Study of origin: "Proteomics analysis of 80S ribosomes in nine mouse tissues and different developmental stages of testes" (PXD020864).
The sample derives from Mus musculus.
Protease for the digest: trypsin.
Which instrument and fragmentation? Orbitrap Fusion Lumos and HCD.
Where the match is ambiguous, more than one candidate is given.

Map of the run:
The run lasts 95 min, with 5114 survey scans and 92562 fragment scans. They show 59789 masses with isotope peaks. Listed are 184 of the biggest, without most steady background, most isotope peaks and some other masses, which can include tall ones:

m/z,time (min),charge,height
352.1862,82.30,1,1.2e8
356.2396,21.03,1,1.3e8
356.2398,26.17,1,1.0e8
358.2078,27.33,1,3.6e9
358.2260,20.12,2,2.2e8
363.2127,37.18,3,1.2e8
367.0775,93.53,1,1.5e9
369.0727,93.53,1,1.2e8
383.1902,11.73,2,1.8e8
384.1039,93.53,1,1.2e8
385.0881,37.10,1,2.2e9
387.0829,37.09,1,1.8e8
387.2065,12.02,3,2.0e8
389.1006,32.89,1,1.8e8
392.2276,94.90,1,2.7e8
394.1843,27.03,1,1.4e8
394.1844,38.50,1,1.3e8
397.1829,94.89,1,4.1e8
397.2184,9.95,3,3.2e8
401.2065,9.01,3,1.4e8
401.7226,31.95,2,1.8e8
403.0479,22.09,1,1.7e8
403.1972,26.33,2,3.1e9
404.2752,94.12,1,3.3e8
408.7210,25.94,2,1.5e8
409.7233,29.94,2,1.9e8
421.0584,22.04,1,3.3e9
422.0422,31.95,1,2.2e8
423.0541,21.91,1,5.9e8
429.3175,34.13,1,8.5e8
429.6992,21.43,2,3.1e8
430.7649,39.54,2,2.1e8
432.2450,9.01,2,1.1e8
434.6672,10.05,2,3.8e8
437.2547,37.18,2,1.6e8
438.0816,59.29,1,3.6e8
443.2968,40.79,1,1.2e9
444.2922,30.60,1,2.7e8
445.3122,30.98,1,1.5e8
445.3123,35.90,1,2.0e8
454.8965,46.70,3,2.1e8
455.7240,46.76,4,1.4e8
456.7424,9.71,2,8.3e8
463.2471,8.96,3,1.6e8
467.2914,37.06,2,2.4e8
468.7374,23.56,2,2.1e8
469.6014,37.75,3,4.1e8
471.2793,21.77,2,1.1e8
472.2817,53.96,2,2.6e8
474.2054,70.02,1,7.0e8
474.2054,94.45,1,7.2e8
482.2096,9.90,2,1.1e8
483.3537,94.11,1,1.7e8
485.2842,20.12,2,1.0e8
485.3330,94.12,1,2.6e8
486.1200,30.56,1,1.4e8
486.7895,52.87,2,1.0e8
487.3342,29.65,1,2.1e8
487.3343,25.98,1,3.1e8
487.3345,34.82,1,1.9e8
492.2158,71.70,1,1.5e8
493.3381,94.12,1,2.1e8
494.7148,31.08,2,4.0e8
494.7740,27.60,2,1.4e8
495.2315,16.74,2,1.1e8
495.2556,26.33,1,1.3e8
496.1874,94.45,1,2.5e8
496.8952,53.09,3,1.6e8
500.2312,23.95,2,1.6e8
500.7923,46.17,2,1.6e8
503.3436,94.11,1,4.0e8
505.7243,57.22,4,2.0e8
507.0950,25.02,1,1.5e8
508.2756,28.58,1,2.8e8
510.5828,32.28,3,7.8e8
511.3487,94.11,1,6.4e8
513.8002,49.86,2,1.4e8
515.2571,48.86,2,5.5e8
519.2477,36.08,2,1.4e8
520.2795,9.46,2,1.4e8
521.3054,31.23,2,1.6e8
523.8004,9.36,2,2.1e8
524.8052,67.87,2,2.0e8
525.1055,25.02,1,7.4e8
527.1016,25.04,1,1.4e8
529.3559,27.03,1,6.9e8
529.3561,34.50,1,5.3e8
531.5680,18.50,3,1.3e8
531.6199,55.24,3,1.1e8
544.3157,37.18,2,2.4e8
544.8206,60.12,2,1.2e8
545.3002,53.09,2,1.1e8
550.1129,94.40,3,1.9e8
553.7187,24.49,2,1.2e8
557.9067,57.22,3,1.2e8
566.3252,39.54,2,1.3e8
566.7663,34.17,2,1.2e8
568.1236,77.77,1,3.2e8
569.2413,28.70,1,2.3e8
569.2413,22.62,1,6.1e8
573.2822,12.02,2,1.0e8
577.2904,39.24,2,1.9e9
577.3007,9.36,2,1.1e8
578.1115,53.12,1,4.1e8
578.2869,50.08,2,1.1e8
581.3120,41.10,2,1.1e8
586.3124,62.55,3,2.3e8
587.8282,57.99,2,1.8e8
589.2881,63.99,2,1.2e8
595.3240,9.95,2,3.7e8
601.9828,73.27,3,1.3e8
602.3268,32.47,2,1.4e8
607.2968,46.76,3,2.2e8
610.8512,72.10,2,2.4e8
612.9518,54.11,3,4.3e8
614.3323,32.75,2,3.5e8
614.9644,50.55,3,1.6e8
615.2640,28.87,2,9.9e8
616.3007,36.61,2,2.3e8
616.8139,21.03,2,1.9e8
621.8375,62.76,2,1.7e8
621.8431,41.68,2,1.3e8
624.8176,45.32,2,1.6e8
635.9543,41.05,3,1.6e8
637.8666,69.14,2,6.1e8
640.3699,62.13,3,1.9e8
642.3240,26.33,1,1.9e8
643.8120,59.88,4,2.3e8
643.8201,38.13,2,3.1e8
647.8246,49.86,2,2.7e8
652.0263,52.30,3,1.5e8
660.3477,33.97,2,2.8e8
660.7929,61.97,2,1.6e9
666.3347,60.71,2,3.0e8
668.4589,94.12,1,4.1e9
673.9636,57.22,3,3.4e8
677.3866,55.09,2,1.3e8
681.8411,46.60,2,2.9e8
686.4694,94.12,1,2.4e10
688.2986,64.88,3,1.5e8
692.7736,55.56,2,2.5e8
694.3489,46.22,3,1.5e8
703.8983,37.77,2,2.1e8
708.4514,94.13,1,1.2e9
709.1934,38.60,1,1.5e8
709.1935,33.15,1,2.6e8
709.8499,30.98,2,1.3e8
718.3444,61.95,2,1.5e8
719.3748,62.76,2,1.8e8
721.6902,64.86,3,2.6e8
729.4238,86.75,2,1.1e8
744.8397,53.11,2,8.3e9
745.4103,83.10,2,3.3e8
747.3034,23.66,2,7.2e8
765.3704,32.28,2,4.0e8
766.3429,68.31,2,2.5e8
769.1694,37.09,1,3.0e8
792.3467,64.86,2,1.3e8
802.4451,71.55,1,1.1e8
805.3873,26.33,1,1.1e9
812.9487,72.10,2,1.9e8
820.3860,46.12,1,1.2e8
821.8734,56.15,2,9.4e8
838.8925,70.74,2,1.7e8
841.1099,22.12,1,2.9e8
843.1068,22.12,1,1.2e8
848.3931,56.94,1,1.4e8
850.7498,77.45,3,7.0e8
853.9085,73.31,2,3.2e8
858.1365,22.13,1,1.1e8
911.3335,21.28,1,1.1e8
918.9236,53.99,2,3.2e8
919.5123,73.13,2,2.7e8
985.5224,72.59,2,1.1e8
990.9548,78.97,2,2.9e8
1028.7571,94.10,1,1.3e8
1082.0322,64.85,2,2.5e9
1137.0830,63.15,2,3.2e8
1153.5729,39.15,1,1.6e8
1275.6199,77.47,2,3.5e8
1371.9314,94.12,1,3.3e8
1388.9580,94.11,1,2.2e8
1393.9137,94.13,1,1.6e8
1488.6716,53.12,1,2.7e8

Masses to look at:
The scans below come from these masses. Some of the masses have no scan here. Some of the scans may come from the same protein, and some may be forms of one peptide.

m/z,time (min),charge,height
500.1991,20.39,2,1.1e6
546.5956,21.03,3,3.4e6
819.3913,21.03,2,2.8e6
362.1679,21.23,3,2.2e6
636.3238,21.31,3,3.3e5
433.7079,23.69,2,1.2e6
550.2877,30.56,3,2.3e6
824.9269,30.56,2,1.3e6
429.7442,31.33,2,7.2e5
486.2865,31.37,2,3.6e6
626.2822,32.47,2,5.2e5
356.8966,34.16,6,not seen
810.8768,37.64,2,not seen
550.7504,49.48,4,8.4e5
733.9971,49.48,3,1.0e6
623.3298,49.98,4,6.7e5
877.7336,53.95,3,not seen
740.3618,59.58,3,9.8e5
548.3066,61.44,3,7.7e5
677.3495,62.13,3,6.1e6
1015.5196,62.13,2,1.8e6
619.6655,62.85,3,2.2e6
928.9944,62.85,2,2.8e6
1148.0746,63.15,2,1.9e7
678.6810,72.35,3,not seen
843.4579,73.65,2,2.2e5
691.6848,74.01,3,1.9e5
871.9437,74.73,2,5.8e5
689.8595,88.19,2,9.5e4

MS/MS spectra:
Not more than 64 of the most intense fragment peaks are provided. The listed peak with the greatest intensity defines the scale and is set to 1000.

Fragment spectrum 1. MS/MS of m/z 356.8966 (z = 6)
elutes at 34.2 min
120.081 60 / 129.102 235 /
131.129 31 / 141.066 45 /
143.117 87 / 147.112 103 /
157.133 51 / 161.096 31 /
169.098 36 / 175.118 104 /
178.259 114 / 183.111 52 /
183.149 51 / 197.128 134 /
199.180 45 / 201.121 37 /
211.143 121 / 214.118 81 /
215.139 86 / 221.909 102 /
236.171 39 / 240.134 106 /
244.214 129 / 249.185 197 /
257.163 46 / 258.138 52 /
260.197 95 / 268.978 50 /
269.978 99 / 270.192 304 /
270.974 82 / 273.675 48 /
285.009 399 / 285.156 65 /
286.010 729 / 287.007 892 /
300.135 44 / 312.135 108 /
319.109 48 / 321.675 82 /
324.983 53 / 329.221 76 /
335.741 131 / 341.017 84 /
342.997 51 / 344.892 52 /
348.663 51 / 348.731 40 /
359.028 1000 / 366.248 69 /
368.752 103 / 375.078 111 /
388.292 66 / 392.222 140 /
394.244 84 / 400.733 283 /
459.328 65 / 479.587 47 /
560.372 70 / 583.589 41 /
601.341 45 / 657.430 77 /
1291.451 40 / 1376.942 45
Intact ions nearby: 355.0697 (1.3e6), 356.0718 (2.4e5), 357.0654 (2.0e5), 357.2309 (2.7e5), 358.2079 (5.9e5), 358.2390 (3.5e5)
Fragment matches: no assignments
Likeliest peptide: no confident match

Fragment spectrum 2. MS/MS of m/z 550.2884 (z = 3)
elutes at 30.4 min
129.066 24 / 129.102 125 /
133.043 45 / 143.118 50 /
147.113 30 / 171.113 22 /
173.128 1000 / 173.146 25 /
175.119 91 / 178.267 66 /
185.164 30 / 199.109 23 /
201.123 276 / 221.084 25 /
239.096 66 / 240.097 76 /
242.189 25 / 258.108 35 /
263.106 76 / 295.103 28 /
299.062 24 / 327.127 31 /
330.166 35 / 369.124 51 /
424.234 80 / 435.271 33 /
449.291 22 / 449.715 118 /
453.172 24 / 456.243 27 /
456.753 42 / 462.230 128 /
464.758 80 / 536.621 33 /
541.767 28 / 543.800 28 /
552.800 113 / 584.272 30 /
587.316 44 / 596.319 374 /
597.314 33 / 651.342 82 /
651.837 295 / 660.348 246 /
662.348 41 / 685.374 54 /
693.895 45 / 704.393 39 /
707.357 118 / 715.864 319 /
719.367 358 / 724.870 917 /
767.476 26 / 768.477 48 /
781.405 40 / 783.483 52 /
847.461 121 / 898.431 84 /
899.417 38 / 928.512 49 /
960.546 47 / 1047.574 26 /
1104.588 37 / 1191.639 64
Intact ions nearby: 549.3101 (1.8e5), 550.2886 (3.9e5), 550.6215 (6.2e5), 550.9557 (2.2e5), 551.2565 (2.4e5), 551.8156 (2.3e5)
Fragment matches: 175.119 y1 +R | 462.230 y4 +SAE | 662.348 y6 +SL | 719.367 y7 +G | 847.461 y8 +K | 424.234 y8^2+ | 960.546 y9 +L | 1047.574 y10 +S | 552.800 y11^2+ +G | 1191.639 y12 +S | 596.319 y12^2+ | 660.348 y13^2+ +Q | 724.870 y14^2+ +E | 781.405 y15^2+ +L | 201.123 b2 +SL | 330.166 b3 +E | 543.800 y11-H2O^2+ | 587.316 y12-H2O^2+ | 651.342 y13-H2O^2+ | 651.837 y13-NH3^2+ | 715.864 y14-H2O^2+ | 584.272 b6-H2O | 173.128 a2 | 240.097 internal EQ-H2O | 258.108 internal EQ
Likeliest peptide: SLEQSGSLKGSLSAER, 99%

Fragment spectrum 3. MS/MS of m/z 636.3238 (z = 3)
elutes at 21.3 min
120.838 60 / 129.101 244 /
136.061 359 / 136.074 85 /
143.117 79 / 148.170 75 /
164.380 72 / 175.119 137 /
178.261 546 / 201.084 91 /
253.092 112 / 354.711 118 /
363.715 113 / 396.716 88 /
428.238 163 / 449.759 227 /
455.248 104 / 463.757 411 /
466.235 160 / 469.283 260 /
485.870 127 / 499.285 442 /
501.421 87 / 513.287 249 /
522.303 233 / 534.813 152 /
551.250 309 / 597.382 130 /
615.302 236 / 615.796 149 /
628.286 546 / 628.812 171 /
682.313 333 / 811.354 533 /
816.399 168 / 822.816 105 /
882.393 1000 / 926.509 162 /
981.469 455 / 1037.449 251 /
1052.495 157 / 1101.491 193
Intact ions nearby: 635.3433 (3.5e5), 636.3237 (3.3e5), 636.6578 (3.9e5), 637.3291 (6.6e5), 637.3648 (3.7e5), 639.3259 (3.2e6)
Fragment matches: 175.119 y1 +R | 466.235 y3 +QY | 682.313 y5 +TD | 811.354 y6 +E | 882.393 y7 +A | 981.469 y8 +V | 1052.495 y9 +A | 469.283 b4 | 597.382 b5 +K | 363.715 b6^2+ +E | 428.238 b7^2+ +E | 926.509 b8 +A | 463.757 b8^2+ | 513.287 b9^2+ +V | 354.711 b6-H2O^2+ | 455.248 b8-NH3^2+ | 201.084 internal EA | 136.074 immonium Y
Likeliest peptide: LRQAKEEAVAETDQYR, 99%

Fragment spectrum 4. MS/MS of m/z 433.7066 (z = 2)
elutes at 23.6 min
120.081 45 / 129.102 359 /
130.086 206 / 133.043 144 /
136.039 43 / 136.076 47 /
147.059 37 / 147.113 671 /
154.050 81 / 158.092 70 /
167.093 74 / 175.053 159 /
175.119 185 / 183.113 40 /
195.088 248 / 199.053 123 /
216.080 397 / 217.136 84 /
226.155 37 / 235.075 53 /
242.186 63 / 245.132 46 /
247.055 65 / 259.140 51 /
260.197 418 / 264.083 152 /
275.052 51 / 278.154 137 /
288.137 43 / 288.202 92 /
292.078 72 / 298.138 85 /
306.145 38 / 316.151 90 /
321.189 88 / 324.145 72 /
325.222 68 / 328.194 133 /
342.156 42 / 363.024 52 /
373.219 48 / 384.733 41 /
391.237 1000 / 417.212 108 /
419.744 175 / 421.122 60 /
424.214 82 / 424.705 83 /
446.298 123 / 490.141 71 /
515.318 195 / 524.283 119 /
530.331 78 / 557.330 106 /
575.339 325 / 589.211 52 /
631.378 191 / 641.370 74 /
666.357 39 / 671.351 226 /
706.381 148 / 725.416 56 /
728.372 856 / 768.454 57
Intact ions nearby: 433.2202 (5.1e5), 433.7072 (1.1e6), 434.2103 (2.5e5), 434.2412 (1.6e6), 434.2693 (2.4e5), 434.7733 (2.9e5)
Fragment matches: 147.113 y1 +K | 260.197 y2 +I | 446.298 y4 +SV | 575.339 y5 +E | 706.381 y6 +M | 292.078 b2 +C[Carbamidomethyl]M | 421.122 b3 +E | 129.102 y1-H2O | 130.086 y1-NH3 | 242.186 y2-H2O | 557.330 y5-H2O | 490.141 b4-H2O | 589.211 b5-H2O | 133.043 a1 | 264.083 a2 | 424.705 parent-H2O^2+ | 298.138 internal ESV-H2O | 316.151 internal ESV
Likeliest peptide: C[Carbamidomethyl]MESVIK, 99%

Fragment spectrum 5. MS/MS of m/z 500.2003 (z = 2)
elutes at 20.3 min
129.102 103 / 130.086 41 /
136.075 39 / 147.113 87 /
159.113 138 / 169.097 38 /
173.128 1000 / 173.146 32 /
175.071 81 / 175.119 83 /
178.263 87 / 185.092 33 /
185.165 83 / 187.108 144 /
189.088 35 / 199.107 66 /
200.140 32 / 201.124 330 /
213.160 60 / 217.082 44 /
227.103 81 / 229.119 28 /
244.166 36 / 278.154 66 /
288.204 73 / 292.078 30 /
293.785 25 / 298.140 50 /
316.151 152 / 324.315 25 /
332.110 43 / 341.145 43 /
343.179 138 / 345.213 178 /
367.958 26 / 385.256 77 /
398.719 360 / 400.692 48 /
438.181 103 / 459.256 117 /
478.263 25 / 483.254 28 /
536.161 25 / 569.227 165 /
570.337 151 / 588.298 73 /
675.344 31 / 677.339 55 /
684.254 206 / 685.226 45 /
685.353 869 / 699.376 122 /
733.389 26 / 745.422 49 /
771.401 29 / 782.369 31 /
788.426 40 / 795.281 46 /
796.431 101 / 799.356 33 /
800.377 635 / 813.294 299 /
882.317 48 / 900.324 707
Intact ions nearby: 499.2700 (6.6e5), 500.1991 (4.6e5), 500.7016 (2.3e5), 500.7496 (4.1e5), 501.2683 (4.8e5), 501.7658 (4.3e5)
Fragment matches: 147.113 y1 +K | 278.154 y2 +M | 438.181 y3 +C[Carbamidomethyl] | 569.227 y4 +M | 684.254 y5 +D | 813.294 y6 +E | 900.324 y7 +S | 187.108 b2 +VS | 316.151 b3 +E | 129.102 y1-H2O | 130.086 y1-NH3 | 795.281 y6-H2O | 882.317 y7-H2O | 169.097 b2-H2O | 298.140 b3-H2O | 159.113 a2 | 332.110 internal SED
Likeliest peptide: VSEDMC[Carbamidomethyl]MK, 99%

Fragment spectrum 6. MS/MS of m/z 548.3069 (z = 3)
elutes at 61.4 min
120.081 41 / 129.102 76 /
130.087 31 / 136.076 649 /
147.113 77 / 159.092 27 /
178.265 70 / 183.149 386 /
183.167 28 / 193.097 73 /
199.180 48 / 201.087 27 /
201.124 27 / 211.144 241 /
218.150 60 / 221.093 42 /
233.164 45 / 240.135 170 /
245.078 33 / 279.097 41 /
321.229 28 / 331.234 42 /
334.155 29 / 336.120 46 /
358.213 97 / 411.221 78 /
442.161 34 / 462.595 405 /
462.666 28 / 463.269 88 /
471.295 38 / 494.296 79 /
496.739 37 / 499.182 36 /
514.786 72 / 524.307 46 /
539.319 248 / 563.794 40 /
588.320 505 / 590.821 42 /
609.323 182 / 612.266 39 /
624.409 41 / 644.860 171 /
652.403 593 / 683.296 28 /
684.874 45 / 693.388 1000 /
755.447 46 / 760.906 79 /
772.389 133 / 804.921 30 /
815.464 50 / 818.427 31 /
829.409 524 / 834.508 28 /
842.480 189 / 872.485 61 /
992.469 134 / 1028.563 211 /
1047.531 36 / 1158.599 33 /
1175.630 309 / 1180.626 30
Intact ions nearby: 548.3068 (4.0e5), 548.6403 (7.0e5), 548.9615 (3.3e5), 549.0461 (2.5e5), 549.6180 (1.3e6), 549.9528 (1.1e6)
Fragment matches: 147.113 y1 +K | 471.295 y4 +PNL | 755.447 y6 +QR | 842.480 y7 +S | 1028.563 y8 +W | 514.786 y8^2+ | 1175.630 y9 +F | 588.320 y9^2+ | 644.860 y10^2+ +I | 693.388 y11^2+ +P | 462.595 y11^3+ | 129.102 y1-H2O | 130.087 y1-NH3 | 1158.599 y9-NH3 | 684.874 y11-NH3^2+ | 240.135 b3-H2O | 358.213 internal PIF | 120.081 immonium F | 159.092 immonium W
Likeliest peptide: GSIPIFWSQRPNLK, 99%

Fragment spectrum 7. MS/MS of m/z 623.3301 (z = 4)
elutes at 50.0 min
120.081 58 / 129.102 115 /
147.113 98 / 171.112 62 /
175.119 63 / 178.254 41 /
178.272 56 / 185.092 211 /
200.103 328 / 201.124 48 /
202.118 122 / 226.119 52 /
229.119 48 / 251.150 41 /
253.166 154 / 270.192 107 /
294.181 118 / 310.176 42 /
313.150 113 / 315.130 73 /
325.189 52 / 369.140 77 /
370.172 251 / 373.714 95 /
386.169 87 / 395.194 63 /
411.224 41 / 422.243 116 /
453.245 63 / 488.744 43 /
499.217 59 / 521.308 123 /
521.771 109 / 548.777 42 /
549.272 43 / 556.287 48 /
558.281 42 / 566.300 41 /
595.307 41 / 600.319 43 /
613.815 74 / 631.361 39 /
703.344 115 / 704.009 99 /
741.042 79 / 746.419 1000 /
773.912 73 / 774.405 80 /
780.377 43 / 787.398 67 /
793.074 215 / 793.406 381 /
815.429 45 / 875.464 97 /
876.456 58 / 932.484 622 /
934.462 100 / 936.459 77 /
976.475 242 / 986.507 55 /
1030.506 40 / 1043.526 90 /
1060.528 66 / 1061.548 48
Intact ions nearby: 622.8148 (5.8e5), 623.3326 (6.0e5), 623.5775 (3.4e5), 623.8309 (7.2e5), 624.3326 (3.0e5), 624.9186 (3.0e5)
Fragment matches: 147.113 y1 +K | 310.176 y2 +Y | 411.224 y3 +T | 815.429 y6 +FEK | 936.459 y15^2+ | 703.344 y17^3+ +HV | 741.042 y18^3+ +L | 793.074 y20^3+ +GV | 171.112 b2 +LG | 773.912 b14^2+ | 129.102 y1-H2O | 521.308 y4-H2O | 120.081 immonium F | 793.406 y20^3+ isotope
Likeliest peptide: LGVLHVGQKLEEQDEFEKTYK, 90%

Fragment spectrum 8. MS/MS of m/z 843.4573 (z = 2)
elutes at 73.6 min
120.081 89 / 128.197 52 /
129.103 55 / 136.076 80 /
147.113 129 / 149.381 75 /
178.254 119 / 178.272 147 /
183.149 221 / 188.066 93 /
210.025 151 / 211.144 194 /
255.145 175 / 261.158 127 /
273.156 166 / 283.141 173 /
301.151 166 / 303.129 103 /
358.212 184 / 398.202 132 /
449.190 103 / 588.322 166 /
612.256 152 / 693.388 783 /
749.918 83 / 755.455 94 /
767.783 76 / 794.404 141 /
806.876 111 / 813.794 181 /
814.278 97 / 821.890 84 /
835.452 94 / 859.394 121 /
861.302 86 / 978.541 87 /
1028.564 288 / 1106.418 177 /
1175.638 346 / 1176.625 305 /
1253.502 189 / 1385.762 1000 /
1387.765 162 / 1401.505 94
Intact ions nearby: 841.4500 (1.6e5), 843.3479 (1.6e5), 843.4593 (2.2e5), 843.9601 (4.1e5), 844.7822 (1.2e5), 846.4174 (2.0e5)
Relative to scan 6, the neutral mass is about 43.00 Da heavier. Shared peaks include scan 6's y1, y6, y8, y9, y9^2+ and y11^2+.
Fragment matches: 147.113 y1 +K | 755.455 y6 | 1028.564 y8 +WS | 1175.638 y9 +F | 588.322 y9^2+ | 1385.762 y11 +PI | 693.388 y11^2+ | 749.918 y12^2+ +I | 188.066 b2 +[Carbamyl]-GS | 301.151 b3 +I | 398.202 b4 +P | 129.103 y1-H2O | 283.141 b3-H2O | 273.156 a3 | 183.149 internal IP-CO | 211.144 internal IP | 261.158 internal IF | 358.212 internal PIF | 120.081 immonium F
Likeliest peptide: [Carbamyl]-GSIPIFWSQRPNLK, 85%

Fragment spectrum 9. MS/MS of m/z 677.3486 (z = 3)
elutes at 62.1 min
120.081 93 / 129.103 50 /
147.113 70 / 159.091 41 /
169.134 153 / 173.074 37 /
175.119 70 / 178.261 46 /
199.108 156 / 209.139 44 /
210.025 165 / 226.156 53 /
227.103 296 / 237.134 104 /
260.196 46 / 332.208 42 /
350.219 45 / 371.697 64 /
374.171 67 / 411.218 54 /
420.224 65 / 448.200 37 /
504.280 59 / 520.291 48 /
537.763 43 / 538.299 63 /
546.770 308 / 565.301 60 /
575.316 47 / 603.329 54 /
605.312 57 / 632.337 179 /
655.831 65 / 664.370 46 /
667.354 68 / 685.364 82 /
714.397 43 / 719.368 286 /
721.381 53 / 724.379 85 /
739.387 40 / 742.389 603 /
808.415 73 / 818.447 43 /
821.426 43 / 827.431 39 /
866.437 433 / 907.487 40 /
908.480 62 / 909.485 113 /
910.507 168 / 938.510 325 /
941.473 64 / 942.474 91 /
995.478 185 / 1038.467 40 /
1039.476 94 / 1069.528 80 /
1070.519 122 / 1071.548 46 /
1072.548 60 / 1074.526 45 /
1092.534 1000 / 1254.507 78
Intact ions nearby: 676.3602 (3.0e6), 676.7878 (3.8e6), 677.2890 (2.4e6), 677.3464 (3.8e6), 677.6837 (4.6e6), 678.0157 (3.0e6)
Fragment matches: 175.119 y1 +R | 504.280 y4 +TVE | 575.316 y5 +A | 632.337 y6 +G | 719.368 y7 +S | 866.437 y8 +F | 995.478 y9 +E | 1092.534 y10 +P | 546.770 y10^2+ | 237.134 b2 +HV | 350.219 b3 +L | 538.299 b5 +ST | 685.364 b6 +F | 742.389 b7 +G | 371.697 b7^2+ | 420.224 b8^2+ +P | 938.510 b9 +V | 1074.526 y10-H2O | 537.763 y10-H2O^2+ | 332.208 b3-H2O | 520.291 b5-H2O | 667.354 b6-H2O | 724.379 b7-H2O | 821.426 b8-H2O | 411.218 b8-H2O^2+ | 209.139 a2 | 714.397 a7 | 199.108 internal PE-CO | 227.103 internal PE | 374.171 internal PEF | 120.081 immonium F
Likeliest peptide: HVLSTFGPVPEFSGATVER, 99%

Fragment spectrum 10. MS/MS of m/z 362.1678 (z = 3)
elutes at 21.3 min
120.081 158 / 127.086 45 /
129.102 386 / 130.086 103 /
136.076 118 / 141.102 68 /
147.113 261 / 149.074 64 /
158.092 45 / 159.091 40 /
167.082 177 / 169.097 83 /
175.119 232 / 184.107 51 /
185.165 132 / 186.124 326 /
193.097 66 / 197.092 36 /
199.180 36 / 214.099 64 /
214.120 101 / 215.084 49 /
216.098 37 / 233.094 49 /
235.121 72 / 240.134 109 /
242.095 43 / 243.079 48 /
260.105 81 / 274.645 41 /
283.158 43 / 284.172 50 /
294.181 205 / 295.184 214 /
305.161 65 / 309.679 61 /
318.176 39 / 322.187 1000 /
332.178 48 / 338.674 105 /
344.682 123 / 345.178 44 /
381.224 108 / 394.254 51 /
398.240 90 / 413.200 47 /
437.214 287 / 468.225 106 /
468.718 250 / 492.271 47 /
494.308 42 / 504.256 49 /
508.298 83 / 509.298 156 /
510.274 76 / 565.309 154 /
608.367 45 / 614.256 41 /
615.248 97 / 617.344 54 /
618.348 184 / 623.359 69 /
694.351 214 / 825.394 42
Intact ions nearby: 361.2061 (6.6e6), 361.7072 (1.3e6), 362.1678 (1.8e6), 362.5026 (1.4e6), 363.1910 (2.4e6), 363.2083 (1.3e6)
Fragment matches: 175.119 y1 +R | 322.187 y2 +F | 437.214 y3 +D | 565.309 y4 +K | 283.158 y4^2+ | 694.351 y5 +E | 825.394 y6 +M | 413.200 y6^2+ | 260.105 b2 +MQ | 158.092 y1-NH3 | 305.161 y2-NH3 | 274.645 y4-NH3^2+ | 338.674 y5-H2O^2+ | 468.225 y7-H2O^2+ | 468.718 y7-NH3^2+ | 242.095 b2-H2O | 243.079 b2-NH3 | 120.081 immonium F
Likeliest peptide: MQMEKDFR, 99%

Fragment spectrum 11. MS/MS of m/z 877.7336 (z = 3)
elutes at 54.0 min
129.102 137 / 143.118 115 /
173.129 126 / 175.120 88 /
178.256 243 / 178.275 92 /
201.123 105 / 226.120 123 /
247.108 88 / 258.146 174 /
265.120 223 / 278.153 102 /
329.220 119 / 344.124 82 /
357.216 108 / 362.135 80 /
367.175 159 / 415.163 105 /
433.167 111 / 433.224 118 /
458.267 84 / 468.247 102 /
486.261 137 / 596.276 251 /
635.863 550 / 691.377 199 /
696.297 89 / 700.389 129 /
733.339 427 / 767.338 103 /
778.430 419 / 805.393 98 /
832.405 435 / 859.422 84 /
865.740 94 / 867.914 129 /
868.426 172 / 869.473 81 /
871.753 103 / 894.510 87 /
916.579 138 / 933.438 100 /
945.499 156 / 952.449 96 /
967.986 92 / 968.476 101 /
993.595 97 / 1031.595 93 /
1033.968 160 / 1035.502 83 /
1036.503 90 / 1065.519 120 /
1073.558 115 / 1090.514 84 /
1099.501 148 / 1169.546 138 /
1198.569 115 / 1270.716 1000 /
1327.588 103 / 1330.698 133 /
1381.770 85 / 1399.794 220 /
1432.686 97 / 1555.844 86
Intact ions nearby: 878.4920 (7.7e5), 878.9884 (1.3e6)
Fragment matches: 175.120 y1 +R | 433.224 y4 +SGN | 596.276 y5 +Y | 733.339 y6 +H | 367.175 y6^2+ | 832.405 y7 +V | 945.499 y8 +I | 1073.558 y9 +Q | 1432.686 y12 +ETE | 967.986 y17^2+ | 1036.503 y18^2+ +H | 696.297 b7 | 767.338 b8 +A | 1099.501 b11 +ANF | 1198.569 b12 +V | 1327.588 b13 +E | 1090.514 b20-H2O^2+ | 143.118 a2 | 258.146 a3 | 871.753 parent-NH3^3+
Likeliest peptide: GIDSEGHAANFVETEQIVHYSGNR picked at isotope +1, 80% / GIDSEGHAAN[Deamidated]FVETEQIVHYSGNR, 5%

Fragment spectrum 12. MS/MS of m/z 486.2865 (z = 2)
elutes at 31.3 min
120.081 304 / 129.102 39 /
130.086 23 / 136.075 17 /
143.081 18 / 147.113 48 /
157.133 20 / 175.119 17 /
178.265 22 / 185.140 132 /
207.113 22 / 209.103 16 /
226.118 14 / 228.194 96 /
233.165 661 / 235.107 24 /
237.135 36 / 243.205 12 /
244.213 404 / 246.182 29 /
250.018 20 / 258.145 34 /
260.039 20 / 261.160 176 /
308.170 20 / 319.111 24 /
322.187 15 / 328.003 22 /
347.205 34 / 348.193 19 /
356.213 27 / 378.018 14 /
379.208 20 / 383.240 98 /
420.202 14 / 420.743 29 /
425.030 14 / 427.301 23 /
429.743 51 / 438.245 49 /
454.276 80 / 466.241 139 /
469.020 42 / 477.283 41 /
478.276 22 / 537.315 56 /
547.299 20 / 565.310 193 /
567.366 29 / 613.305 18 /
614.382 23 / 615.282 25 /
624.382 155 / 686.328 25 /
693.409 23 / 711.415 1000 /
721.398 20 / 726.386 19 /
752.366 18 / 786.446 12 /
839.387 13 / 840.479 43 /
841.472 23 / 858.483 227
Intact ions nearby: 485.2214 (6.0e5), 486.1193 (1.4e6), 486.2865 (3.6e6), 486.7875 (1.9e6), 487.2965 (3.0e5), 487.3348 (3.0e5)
Fragment matches: 147.113 y1 +K | 246.182 y2 +V | 383.240 y3 +H | 454.276 y4 +A | 567.366 y5 +L | 624.382 y6 +G | 711.415 y7 +S | 356.213 y7^2+ | 858.483 y8 +F | 429.743 y8^2+ | 261.160 b2 +LF | 348.193 b3 +S | 726.386 b7 | 129.102 y1-H2O | 130.086 y1-NH3 | 693.409 y7-H2O | 347.205 y7-H2O^2+ | 840.479 y8-H2O | 420.743 y8-H2O^2+ | 233.165 a2 | 477.283 parent-H2O^2+ | 207.113 internal FS-CO | 209.103 internal AH | 235.107 internal FS | 237.135 internal HV | 258.145 internal SGL | 308.170 internal AHV | 322.187 internal LAH | 379.208 internal GLAH | 120.081 immonium F
Likeliest peptide: LFSGLAHVK, 99%

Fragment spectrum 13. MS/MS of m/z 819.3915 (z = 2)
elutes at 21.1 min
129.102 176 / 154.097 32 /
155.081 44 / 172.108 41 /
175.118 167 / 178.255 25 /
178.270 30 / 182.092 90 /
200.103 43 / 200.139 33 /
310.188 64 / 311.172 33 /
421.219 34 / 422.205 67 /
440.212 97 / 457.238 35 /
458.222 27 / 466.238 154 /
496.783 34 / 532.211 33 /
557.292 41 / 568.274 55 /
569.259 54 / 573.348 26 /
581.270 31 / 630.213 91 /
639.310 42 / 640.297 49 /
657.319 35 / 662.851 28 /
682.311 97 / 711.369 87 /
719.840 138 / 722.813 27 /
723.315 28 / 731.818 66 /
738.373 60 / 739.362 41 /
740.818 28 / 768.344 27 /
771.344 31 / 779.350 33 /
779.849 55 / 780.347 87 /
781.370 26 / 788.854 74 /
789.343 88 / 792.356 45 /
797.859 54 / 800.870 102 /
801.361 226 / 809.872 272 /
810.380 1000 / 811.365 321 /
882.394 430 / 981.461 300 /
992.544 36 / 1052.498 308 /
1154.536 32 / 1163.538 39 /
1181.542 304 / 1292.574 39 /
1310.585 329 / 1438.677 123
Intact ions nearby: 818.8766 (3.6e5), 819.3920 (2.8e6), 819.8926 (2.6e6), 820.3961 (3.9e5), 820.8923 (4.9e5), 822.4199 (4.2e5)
Compared with scan 3, the neutral mass is about 269.18 Da lighter. Recurring here: that scan's y1, y3, y5, y7, y8 and y9. Moved by the same mass: that scan's b4 to 200.103 (b2 here), b8 to 657.319 (b6 here).
Fragment matches: 175.118 y1 +R | 466.238 y3 +QY | 581.270 y4 +D | 682.311 y5 +T | 882.394 y7 +AE | 981.461 y8 +V | 1052.498 y9 +A | 1181.542 y10 +E | 1310.585 y11 +E | 1438.677 y12 +K | 719.840 y12^2+ | 200.103 b2 +QA | 457.238 b4 +KE | 657.319 b6 +EA | 1163.538 y10-H2O | 1292.574 y11-H2O | 182.092 b2-H2O | 310.188 b3-H2O | 311.172 b3-NH3 | 440.212 b4-NH3 | 568.274 b5-H2O | 569.259 b5-NH3 | 639.310 b6-H2O | 640.297 b6-NH3 | 738.373 b7-H2O | 739.362 b7-NH3 | 1154.536 b11-H2O | 172.108 a2 | 810.380 parent-H2O^2+ | 200.139 internal AK | 458.222 internal AKEE
Likeliest peptide: QAKEEAVAETDQYR, 99%

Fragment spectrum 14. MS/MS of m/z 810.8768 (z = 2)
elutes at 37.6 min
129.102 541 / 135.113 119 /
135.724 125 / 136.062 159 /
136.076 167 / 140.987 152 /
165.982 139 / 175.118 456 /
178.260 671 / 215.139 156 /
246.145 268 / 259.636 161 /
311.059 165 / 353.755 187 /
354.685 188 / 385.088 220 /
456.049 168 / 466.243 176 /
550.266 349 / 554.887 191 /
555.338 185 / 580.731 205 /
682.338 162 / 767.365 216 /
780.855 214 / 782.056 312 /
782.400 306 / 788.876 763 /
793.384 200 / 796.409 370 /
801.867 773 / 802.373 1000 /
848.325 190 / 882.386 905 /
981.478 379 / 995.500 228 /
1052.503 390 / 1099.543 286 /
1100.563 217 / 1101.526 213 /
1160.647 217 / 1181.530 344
Compared with scan 13, this peptide measures about 17.03 Da lighter. Shared peaks include scan 13's y1, y3, y7, y8, y9 and y10.
Fragment matches: 175.118 y1 +R | 466.243 y3 +QY | 882.386 y7 | 981.478 y8 +V | 1052.503 y9 +A | 1181.530 y10 +E | 793.384 b8-NH3 | 801.867 parent-H2O^2+ | 802.373 parent-NH3^2+ | 136.076 immonium Y
Likeliest peptide: [Gln->pyro-Glu]-QAKEEAVAETDQYR, 90%

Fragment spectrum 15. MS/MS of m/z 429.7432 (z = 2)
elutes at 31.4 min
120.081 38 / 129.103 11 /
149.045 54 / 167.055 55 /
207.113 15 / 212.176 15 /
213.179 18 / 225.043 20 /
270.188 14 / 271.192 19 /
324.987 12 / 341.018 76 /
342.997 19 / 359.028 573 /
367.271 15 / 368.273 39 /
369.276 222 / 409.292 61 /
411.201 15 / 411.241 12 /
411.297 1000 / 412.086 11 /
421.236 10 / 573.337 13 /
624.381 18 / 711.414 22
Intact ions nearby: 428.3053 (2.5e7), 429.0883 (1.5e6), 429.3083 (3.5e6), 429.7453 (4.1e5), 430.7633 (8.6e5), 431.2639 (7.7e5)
Fragment matches: 624.381 y6 | 711.414 y7 +S | 129.103 y1-H2O | 207.113 a2 | 421.236 parent-NH3^2+ | 120.081 immonium F
Likeliest peptide: FSGLAHVK, 65%

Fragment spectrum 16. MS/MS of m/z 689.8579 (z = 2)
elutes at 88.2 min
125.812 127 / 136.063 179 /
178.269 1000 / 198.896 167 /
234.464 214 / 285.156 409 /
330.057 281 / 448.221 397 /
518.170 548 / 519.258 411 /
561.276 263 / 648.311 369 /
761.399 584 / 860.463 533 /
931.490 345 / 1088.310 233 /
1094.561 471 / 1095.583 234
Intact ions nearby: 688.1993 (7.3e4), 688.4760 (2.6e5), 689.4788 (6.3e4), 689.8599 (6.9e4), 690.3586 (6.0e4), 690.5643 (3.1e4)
Fragment matches: 561.276 y4 | 648.311 y5 +S | 761.399 y6 +I | 860.463 y7 +V | 931.490 y8 +A | 1094.561 y9 +Y | 285.156 b2 +[Carbamyl]-LQ | 448.221 b3 +Y | 519.258 b4 +A
Likeliest peptide: [Carbamyl]-LQYAVISEAWR, 90%

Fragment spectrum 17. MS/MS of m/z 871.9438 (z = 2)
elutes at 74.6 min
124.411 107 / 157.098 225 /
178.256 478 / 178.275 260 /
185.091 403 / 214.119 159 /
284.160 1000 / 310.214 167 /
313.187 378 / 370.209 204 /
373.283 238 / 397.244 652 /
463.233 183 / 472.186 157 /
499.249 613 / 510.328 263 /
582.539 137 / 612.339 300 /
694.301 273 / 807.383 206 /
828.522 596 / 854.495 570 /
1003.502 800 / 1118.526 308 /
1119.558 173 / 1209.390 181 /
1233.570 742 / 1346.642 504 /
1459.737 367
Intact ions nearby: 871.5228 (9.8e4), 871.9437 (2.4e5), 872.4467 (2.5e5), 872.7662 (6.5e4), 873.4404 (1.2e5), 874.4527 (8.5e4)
Fragment matches: 463.233 y4 | 694.301 y6 +C[Carbamidomethyl]A | 807.383 y7 +L | 1003.502 y9 +PV | 1118.526 y10 +D | 1346.642 y12 +LD | 1459.737 y13 +L | 185.091 b2 +SP | 284.160 b3 +V | 397.244 b4 +L | 510.328 b5 +L | 157.098 a2 | 310.214 internal PVL
Likeliest peptide: SPVLLDDPVLC[Carbamidomethyl]AMANK, 99%

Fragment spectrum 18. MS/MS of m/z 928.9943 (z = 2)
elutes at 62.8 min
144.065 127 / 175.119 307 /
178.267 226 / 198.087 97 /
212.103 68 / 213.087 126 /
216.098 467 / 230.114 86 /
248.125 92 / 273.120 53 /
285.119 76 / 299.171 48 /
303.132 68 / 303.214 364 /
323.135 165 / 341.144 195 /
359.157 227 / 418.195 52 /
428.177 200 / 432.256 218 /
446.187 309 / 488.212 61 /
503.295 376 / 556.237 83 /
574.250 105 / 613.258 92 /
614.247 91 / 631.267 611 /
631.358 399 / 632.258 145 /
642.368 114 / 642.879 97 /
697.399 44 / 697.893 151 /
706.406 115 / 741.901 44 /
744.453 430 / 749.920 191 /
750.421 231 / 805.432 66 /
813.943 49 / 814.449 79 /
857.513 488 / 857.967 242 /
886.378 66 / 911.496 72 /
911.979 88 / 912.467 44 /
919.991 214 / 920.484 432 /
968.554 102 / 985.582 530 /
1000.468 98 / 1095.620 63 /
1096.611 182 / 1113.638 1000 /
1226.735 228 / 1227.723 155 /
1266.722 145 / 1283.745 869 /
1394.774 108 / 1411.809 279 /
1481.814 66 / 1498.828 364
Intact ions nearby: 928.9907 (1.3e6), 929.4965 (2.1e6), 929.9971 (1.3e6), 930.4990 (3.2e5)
Fragment matches: 175.119 y1 +R | 303.214 y2 +K | 432.256 y3 +E | 503.295 y4 +A | 631.358 y5 +Q | 857.513 y7 +LL | 985.582 y8 +Q | 1113.638 y9 +Q | 1226.735 y10 +I | 1283.745 y11 +G | 642.368 y11^2+ | 1411.809 y12 +Q | 706.406 y12^2+ | 1498.828 y13 +S | 749.920 y13^2+ | 813.943 y14^2+ +Q | 144.065 b1 +[Acetyl]-T | 359.157 b3 +SQ | 446.187 b4 +S | 574.250 b5 +Q | 631.267 b6 +G | 1000.468 b9 +IQQ | 968.554 y8-NH3 | 1095.620 y9-H2O | 1096.611 y9-NH3 | 1266.722 y11-NH3 | 1394.774 y12-NH3 | 697.399 y12-H2O^2+ | 697.893 y12-NH3^2+ | 1481.814 y13-NH3 | 805.432 y14-NH3^2+ | 213.087 b2-H2O | 341.144 b3-H2O | 428.177 b4-H2O | 556.237 b5-H2O | 613.258 b6-H2O | 614.247 b6-NH3 | 418.195 a4 | 919.991 parent-H2O^2+ | 920.484 parent-NH3^2+ | 198.087 internal SQ-H2O | 216.098 internal SQ | 273.120 internal SQG | 285.119 internal SQS-H2O | 299.171 internal QGI | 303.132 internal SQS | 750.421 y13^2+ isotope | 814.449 y14^2+ isotope
Likeliest peptide: [Acetyl]-TSQSQGIQQLLQAEKR, 99%

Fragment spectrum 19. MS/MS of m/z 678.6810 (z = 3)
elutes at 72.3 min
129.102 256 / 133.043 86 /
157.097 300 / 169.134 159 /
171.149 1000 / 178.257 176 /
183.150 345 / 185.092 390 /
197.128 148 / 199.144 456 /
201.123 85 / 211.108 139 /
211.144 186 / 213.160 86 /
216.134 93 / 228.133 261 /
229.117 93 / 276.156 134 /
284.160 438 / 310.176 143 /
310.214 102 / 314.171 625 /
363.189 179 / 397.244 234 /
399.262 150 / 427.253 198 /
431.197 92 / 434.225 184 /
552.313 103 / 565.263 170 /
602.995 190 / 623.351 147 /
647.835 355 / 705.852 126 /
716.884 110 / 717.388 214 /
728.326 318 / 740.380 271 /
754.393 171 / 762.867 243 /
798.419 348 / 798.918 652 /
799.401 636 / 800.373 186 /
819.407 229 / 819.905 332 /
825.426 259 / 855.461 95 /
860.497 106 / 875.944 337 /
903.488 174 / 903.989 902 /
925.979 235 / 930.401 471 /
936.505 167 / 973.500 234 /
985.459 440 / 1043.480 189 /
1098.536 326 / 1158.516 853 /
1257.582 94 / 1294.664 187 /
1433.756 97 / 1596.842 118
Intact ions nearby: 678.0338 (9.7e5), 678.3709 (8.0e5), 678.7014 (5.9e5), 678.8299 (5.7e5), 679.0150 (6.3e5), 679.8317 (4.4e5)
Compared with scan 17, this peptide measures about 291.15 Da heavier. Recurring here: scan 17's b2, b3 and b4. Moved by the same mass: that scan's y4 to 754.393 (y6 here), y6 to 985.459 (y8 here), y7 to 1098.536 (y9 here), y9 to 1294.664 (y11 here).
Fragment matches: 310.176 y2 +YK | 552.313 y4 +NK | 623.351 y5 +A | 754.393 y6 +M | 825.426 y7 +A | 985.459 y8 +C[Carbamidomethyl] | 1098.536 y9 +L | 1294.664 y11 +PV | 647.835 y11^2+ | 762.867 y13^2+ +DD | 819.407 y14^2+ +L | 875.944 y15^2+ +L | 185.092 b2 +SP | 284.160 b3 +V | 397.244 b4 +L | 740.380 b7 +LDD | 936.505 b9 +PV | 129.102 y1-H2O | 157.097 a2 | 310.214 internal PVL | 133.043 immonium C(cam) | 819.905 y14^2+ isotope
Likeliest peptide: SPVLLDDPVLC[Carbamidomethyl]AMANKYK, 99%
Another precursor seems to contribute: VVDLMAYMASKE [z=2] - 199.144 b2 | 276.156 y2 | 314.171 b3 | 363.189 y3 | 427.253 b4 | 434.225 y4 | 565.263 y5 | 728.326 y6 | 930.401 y8 | 1158.516 y10 | 1257.582 y11

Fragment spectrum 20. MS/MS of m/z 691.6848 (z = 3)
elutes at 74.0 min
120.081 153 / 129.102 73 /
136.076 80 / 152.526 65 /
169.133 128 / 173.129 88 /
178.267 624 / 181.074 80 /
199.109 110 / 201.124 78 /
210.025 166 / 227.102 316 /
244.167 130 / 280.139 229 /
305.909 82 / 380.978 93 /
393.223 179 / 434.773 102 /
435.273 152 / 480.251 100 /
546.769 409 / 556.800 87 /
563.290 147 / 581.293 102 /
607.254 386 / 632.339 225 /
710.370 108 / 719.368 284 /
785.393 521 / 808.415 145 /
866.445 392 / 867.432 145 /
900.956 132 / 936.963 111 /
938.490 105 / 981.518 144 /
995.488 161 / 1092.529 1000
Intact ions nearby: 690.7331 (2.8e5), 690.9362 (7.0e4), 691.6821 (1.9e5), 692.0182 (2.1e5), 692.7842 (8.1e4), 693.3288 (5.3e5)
Compared with scan 9, this peptide measures about 43.01 Da heavier. The peaks in common include scan 9's y6, y7, y8, y9, y10 and y10^2+. Moved by the same mass: scan 9's b2 to 280.139, b3 to 393.223, b5 to 581.293, b7 to 785.393, b9 to 981.518.
Fragment matches: 632.339 y6 | 719.368 y7 +S | 866.445 y8 +F | 995.488 y9 +E | 1092.529 y10 +P | 546.769 y10^2+ | 181.074 b1 +[Carbamyl]-H | 280.139 b2 +V | 393.223 b3 +L | 480.251 b4 +S | 581.293 b5 +T | 785.393 b7 +FG | 981.518 b9 +PV | 938.490 y18-NH3^2+ | 563.290 b5-H2O | 710.370 b6-H2O | 173.129 internal LS-CO | 199.109 internal PE-CO | 201.124 internal LS | 227.102 internal PE | 120.081 immonium F
Likeliest peptide: [Carbamyl]-HVLSTFGPVPEFSGATVER, 85%

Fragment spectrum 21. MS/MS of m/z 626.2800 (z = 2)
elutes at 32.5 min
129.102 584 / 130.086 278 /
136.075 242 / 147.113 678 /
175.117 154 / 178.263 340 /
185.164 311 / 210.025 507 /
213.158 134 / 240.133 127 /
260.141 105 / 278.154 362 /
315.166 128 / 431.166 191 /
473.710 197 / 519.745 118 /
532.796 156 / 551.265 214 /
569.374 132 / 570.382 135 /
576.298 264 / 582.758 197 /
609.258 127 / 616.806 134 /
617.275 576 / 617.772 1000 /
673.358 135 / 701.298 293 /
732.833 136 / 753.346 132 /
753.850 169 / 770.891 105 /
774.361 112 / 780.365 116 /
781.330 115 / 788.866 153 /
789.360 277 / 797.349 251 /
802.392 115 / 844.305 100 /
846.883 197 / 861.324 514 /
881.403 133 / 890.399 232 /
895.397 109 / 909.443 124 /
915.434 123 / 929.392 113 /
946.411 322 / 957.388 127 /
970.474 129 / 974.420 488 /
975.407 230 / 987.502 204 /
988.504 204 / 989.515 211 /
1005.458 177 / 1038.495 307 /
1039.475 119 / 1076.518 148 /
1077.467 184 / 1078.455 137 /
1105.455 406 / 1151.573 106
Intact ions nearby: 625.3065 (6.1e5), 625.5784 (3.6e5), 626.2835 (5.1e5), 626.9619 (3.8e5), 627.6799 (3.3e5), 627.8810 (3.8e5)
Fragment matches: 147.113 y1 +K | 278.154 y2 +M | 551.265 y4 +C[Carbamidomethyl]L | 781.330 y6 +DD | 701.298 b5 | 861.324 b6 +C[Carbamidomethyl] | 431.166 b6^2+ | 974.420 b7 +L | 1105.455 b8 +M | 129.102 y1-H2O | 130.086 y1-NH3 | 260.141 y2-H2O | 844.305 b6-NH3 | 957.388 b7-NH3 | 1077.467 a8 | 617.275 parent-H2O^2+ | 617.772 parent-NH3^2+
Likeliest peptide: QWRDDC[Carbamidomethyl]LMK, 90%

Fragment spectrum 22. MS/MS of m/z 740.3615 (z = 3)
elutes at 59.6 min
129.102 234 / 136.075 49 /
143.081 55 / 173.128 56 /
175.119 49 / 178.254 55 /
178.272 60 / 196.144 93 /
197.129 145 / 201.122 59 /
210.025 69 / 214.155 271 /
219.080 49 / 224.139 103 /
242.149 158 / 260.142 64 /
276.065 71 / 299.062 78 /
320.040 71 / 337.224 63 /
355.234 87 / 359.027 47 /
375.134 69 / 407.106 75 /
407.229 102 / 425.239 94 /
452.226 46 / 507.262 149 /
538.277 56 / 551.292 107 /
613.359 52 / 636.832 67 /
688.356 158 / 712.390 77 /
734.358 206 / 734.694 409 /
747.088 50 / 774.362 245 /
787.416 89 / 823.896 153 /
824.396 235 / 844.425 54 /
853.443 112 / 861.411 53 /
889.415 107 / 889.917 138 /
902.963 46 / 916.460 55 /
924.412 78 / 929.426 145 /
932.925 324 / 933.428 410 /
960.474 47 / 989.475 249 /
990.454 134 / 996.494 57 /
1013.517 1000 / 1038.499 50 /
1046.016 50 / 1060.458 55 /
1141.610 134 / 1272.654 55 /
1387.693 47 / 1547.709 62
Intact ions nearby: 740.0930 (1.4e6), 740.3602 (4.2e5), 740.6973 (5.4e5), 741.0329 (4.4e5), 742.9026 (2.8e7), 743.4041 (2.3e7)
Fragment matches: 175.119 y1 +R | 452.226 y3 +NY | 551.292 y4 +V | 688.356 y5 +H | 787.416 y6 +V | 916.460 y7 +E | 1013.517 y8 +P | 507.262 y8^2+ | 1141.610 y9 +K | 1272.654 y10 +M | 636.832 y10^2+ | 1387.693 y11 +D | 1547.709 y12 +C[Carbamidomethyl] | 774.362 y12^2+ | 823.896 y13^2+ +V | 889.415 y14^2+ +M | 932.925 y15^2+ +S | 989.475 y16^2+ +L | 1046.016 y17^2+ +L | 242.149 b2 +QL | 355.234 b3 +L | 996.494 y8-NH3 | 924.412 y15-NH3^2+ | 224.139 b2-H2O | 337.224 b3-H2O | 425.239 b4-NH3 | 929.426 b8-H2O | 1060.458 b9-H2O | 214.155 a2 | 734.358 parent-H2O^3+ | 734.694 parent-NH3^3+ | 173.128 internal LS-CO | 201.122 internal LS | 219.080 internal SM | 260.142 internal MK | 276.065 internal C[Carbamidomethyl]D | 375.134 internal VC[Carbamidomethyl]D | 407.106 internal C[Carbamidomethyl]DM | 136.075 immonium Y | 824.396 y13^2+ isotope | 889.917 y14^2+ isotope | 933.428 y15^2+ isotope
Likeliest peptide: QLLSMVC[Carbamidomethyl]DMKPEVHVNYR, 99%

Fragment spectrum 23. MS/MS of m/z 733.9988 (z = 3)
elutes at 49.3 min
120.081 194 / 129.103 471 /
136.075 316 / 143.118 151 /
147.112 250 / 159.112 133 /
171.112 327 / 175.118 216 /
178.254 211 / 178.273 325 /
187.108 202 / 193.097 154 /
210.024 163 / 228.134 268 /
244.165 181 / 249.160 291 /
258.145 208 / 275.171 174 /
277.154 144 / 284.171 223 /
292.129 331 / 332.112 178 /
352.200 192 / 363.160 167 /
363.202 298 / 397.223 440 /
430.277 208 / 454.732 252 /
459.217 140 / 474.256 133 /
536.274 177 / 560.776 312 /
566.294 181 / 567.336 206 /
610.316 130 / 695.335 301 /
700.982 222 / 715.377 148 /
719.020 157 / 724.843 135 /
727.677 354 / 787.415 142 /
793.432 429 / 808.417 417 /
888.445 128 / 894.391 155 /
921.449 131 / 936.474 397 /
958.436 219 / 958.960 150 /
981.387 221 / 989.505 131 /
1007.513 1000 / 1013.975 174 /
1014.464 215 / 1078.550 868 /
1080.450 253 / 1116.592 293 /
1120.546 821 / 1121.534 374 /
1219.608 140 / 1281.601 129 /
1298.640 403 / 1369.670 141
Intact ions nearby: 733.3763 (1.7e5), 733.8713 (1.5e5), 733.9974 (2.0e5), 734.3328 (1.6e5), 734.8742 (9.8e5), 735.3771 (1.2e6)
Fragment matches: 175.118 y1 +R | 430.277 y4 +LAA | 567.336 y5 +H | 284.171 y5^2+ | 793.432 y7 +PE | 397.223 y7^2+ | 454.732 y8^2+ +D | 1120.546 y10 +PD | 560.776 y10^2+ | 1219.608 y11 +V | 610.316 y11^2+ | 187.108 b2 +VS | 981.387 b8 | 1080.450 b9 +V | 159.112 a2 | 332.112 internal SED
Likeliest peptide: VSEDMC[Carbamidomethyl]MKVPDDPEHLAAR, 90%
Another precursor seems to contribute: VAGYAAQLEQYQK [z=2] - 147.112 y1 | 171.112 b2 | 228.134 b3 | 275.171 y2 | 566.294 y4 | 695.335 y5 | 808.417 y6 | 936.474 y7 | 1007.513 y8 | 1078.550 y9 | 1298.640 y11 | 1369.670 y12

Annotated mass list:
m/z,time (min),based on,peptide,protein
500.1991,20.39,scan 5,VSEDMC[Carbamidomethyl]MK,Cryl1
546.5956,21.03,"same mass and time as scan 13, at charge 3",QAKEEAVAETDQYR,Atp6v1g3
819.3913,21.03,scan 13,QAKEEAVAETDQYR,Atp6v1g3
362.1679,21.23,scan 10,MQMEKDFR,Atp6v1g3
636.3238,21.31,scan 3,LRQAKEEAVAETDQYR,Atp6v1g3
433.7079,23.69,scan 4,C[Carbamidomethyl]MESVIK,Atp6v1g3
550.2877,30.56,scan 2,SLEQSGSLKGSLSAER,Cryl1
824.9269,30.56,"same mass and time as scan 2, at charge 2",SLEQSGSLKGSLSAER,Cryl1
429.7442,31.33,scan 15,FSGLAHVK (uncertain),"Cryl1, if the peptide is right"
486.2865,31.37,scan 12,LFSGLAHVK,Cryl1
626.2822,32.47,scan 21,QWRDDC[Carbamidomethyl]LMK,Cryl1
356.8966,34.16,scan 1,unknown,-
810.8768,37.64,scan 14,[Gln->pyro-Glu]-QAKEEAVAETDQYR,Atp6v1g3
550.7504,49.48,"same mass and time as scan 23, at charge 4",VSEDMC[Carbamidomethyl]MKVPDDPEHLAAR,Cryl1
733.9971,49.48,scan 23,VSEDMC[Carbamidomethyl]MKVPDDPEHLAAR,Cryl1
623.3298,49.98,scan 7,LGVLHVGQKLEEQDEFEKTYK,Sacm1l
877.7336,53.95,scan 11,GIDSEGHAANFVETEQIVHYSGNR picked at isotope +1 (modification uncertain),Sacm1l
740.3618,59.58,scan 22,QLLSMVC[Carbamidomethyl]DMKPEVHVNYR,Atp6v1g3
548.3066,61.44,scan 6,GSIPIFWSQRPNLK,Sacm1l
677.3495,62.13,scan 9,HVLSTFGPVPEFSGATVER,Cryl1
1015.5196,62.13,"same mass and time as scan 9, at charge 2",HVLSTFGPVPEFSGATVER,Cryl1
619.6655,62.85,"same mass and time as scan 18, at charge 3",[Acetyl]-TSQSQGIQQLLQAEKR,Atp6v1g3
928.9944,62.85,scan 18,[Acetyl]-TSQSQGIQQLLQAEKR,Atp6v1g3
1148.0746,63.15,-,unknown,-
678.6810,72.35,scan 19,SPVLLDDPVLC[Carbamidomethyl]AMANKYK,Akr1c14
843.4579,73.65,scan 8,[Carbamyl]-GSIPIFWSQRPNLK,Sacm1l
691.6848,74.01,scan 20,[Carbamyl]-HVLSTFGPVPEFSGATVER,Cryl1
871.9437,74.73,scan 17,SPVLLDDPVLC[Carbamidomethyl]AMANK,Akr1c14
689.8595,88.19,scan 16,[Carbamyl]-LQYAVISEAWR,Cryl1

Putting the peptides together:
- Scans 2, 5, 9, 12, 16, 20, 21 and 23: 7 peptides of Lambda-crystallin homolog (Cryl1, Q99KP3). These scans cover residues 55-70, 131-139, 198-208, 261-298 and 300-308 of its 319 residues. Scan 15 may belong here too.
- Scans 3, 4, 10, 13, 14, 18 and 22: 6 peptides of V-type proton ATPase subunit G 3 (Atp6v1g3, Q8BMC1). These scans cover residues 2-17, 33-56 and 91-115 of its 118 residues.
- Scans 6, 7, 8 and 11: 3 peptides of Phosphatidylinositol-3-phosphatase SAC1 (Sacm1l, Q9EP69). These scans cover residues 227-250, 258-271 and 415-435 of its 587 residues.
- Scans 17 and 19: 2 peptides of 3-alpha-hydroxysteroid dehydrogenase type 1 (Akr1c14, Q91WT7). These scans cover residues 232-249 of its 323 residues.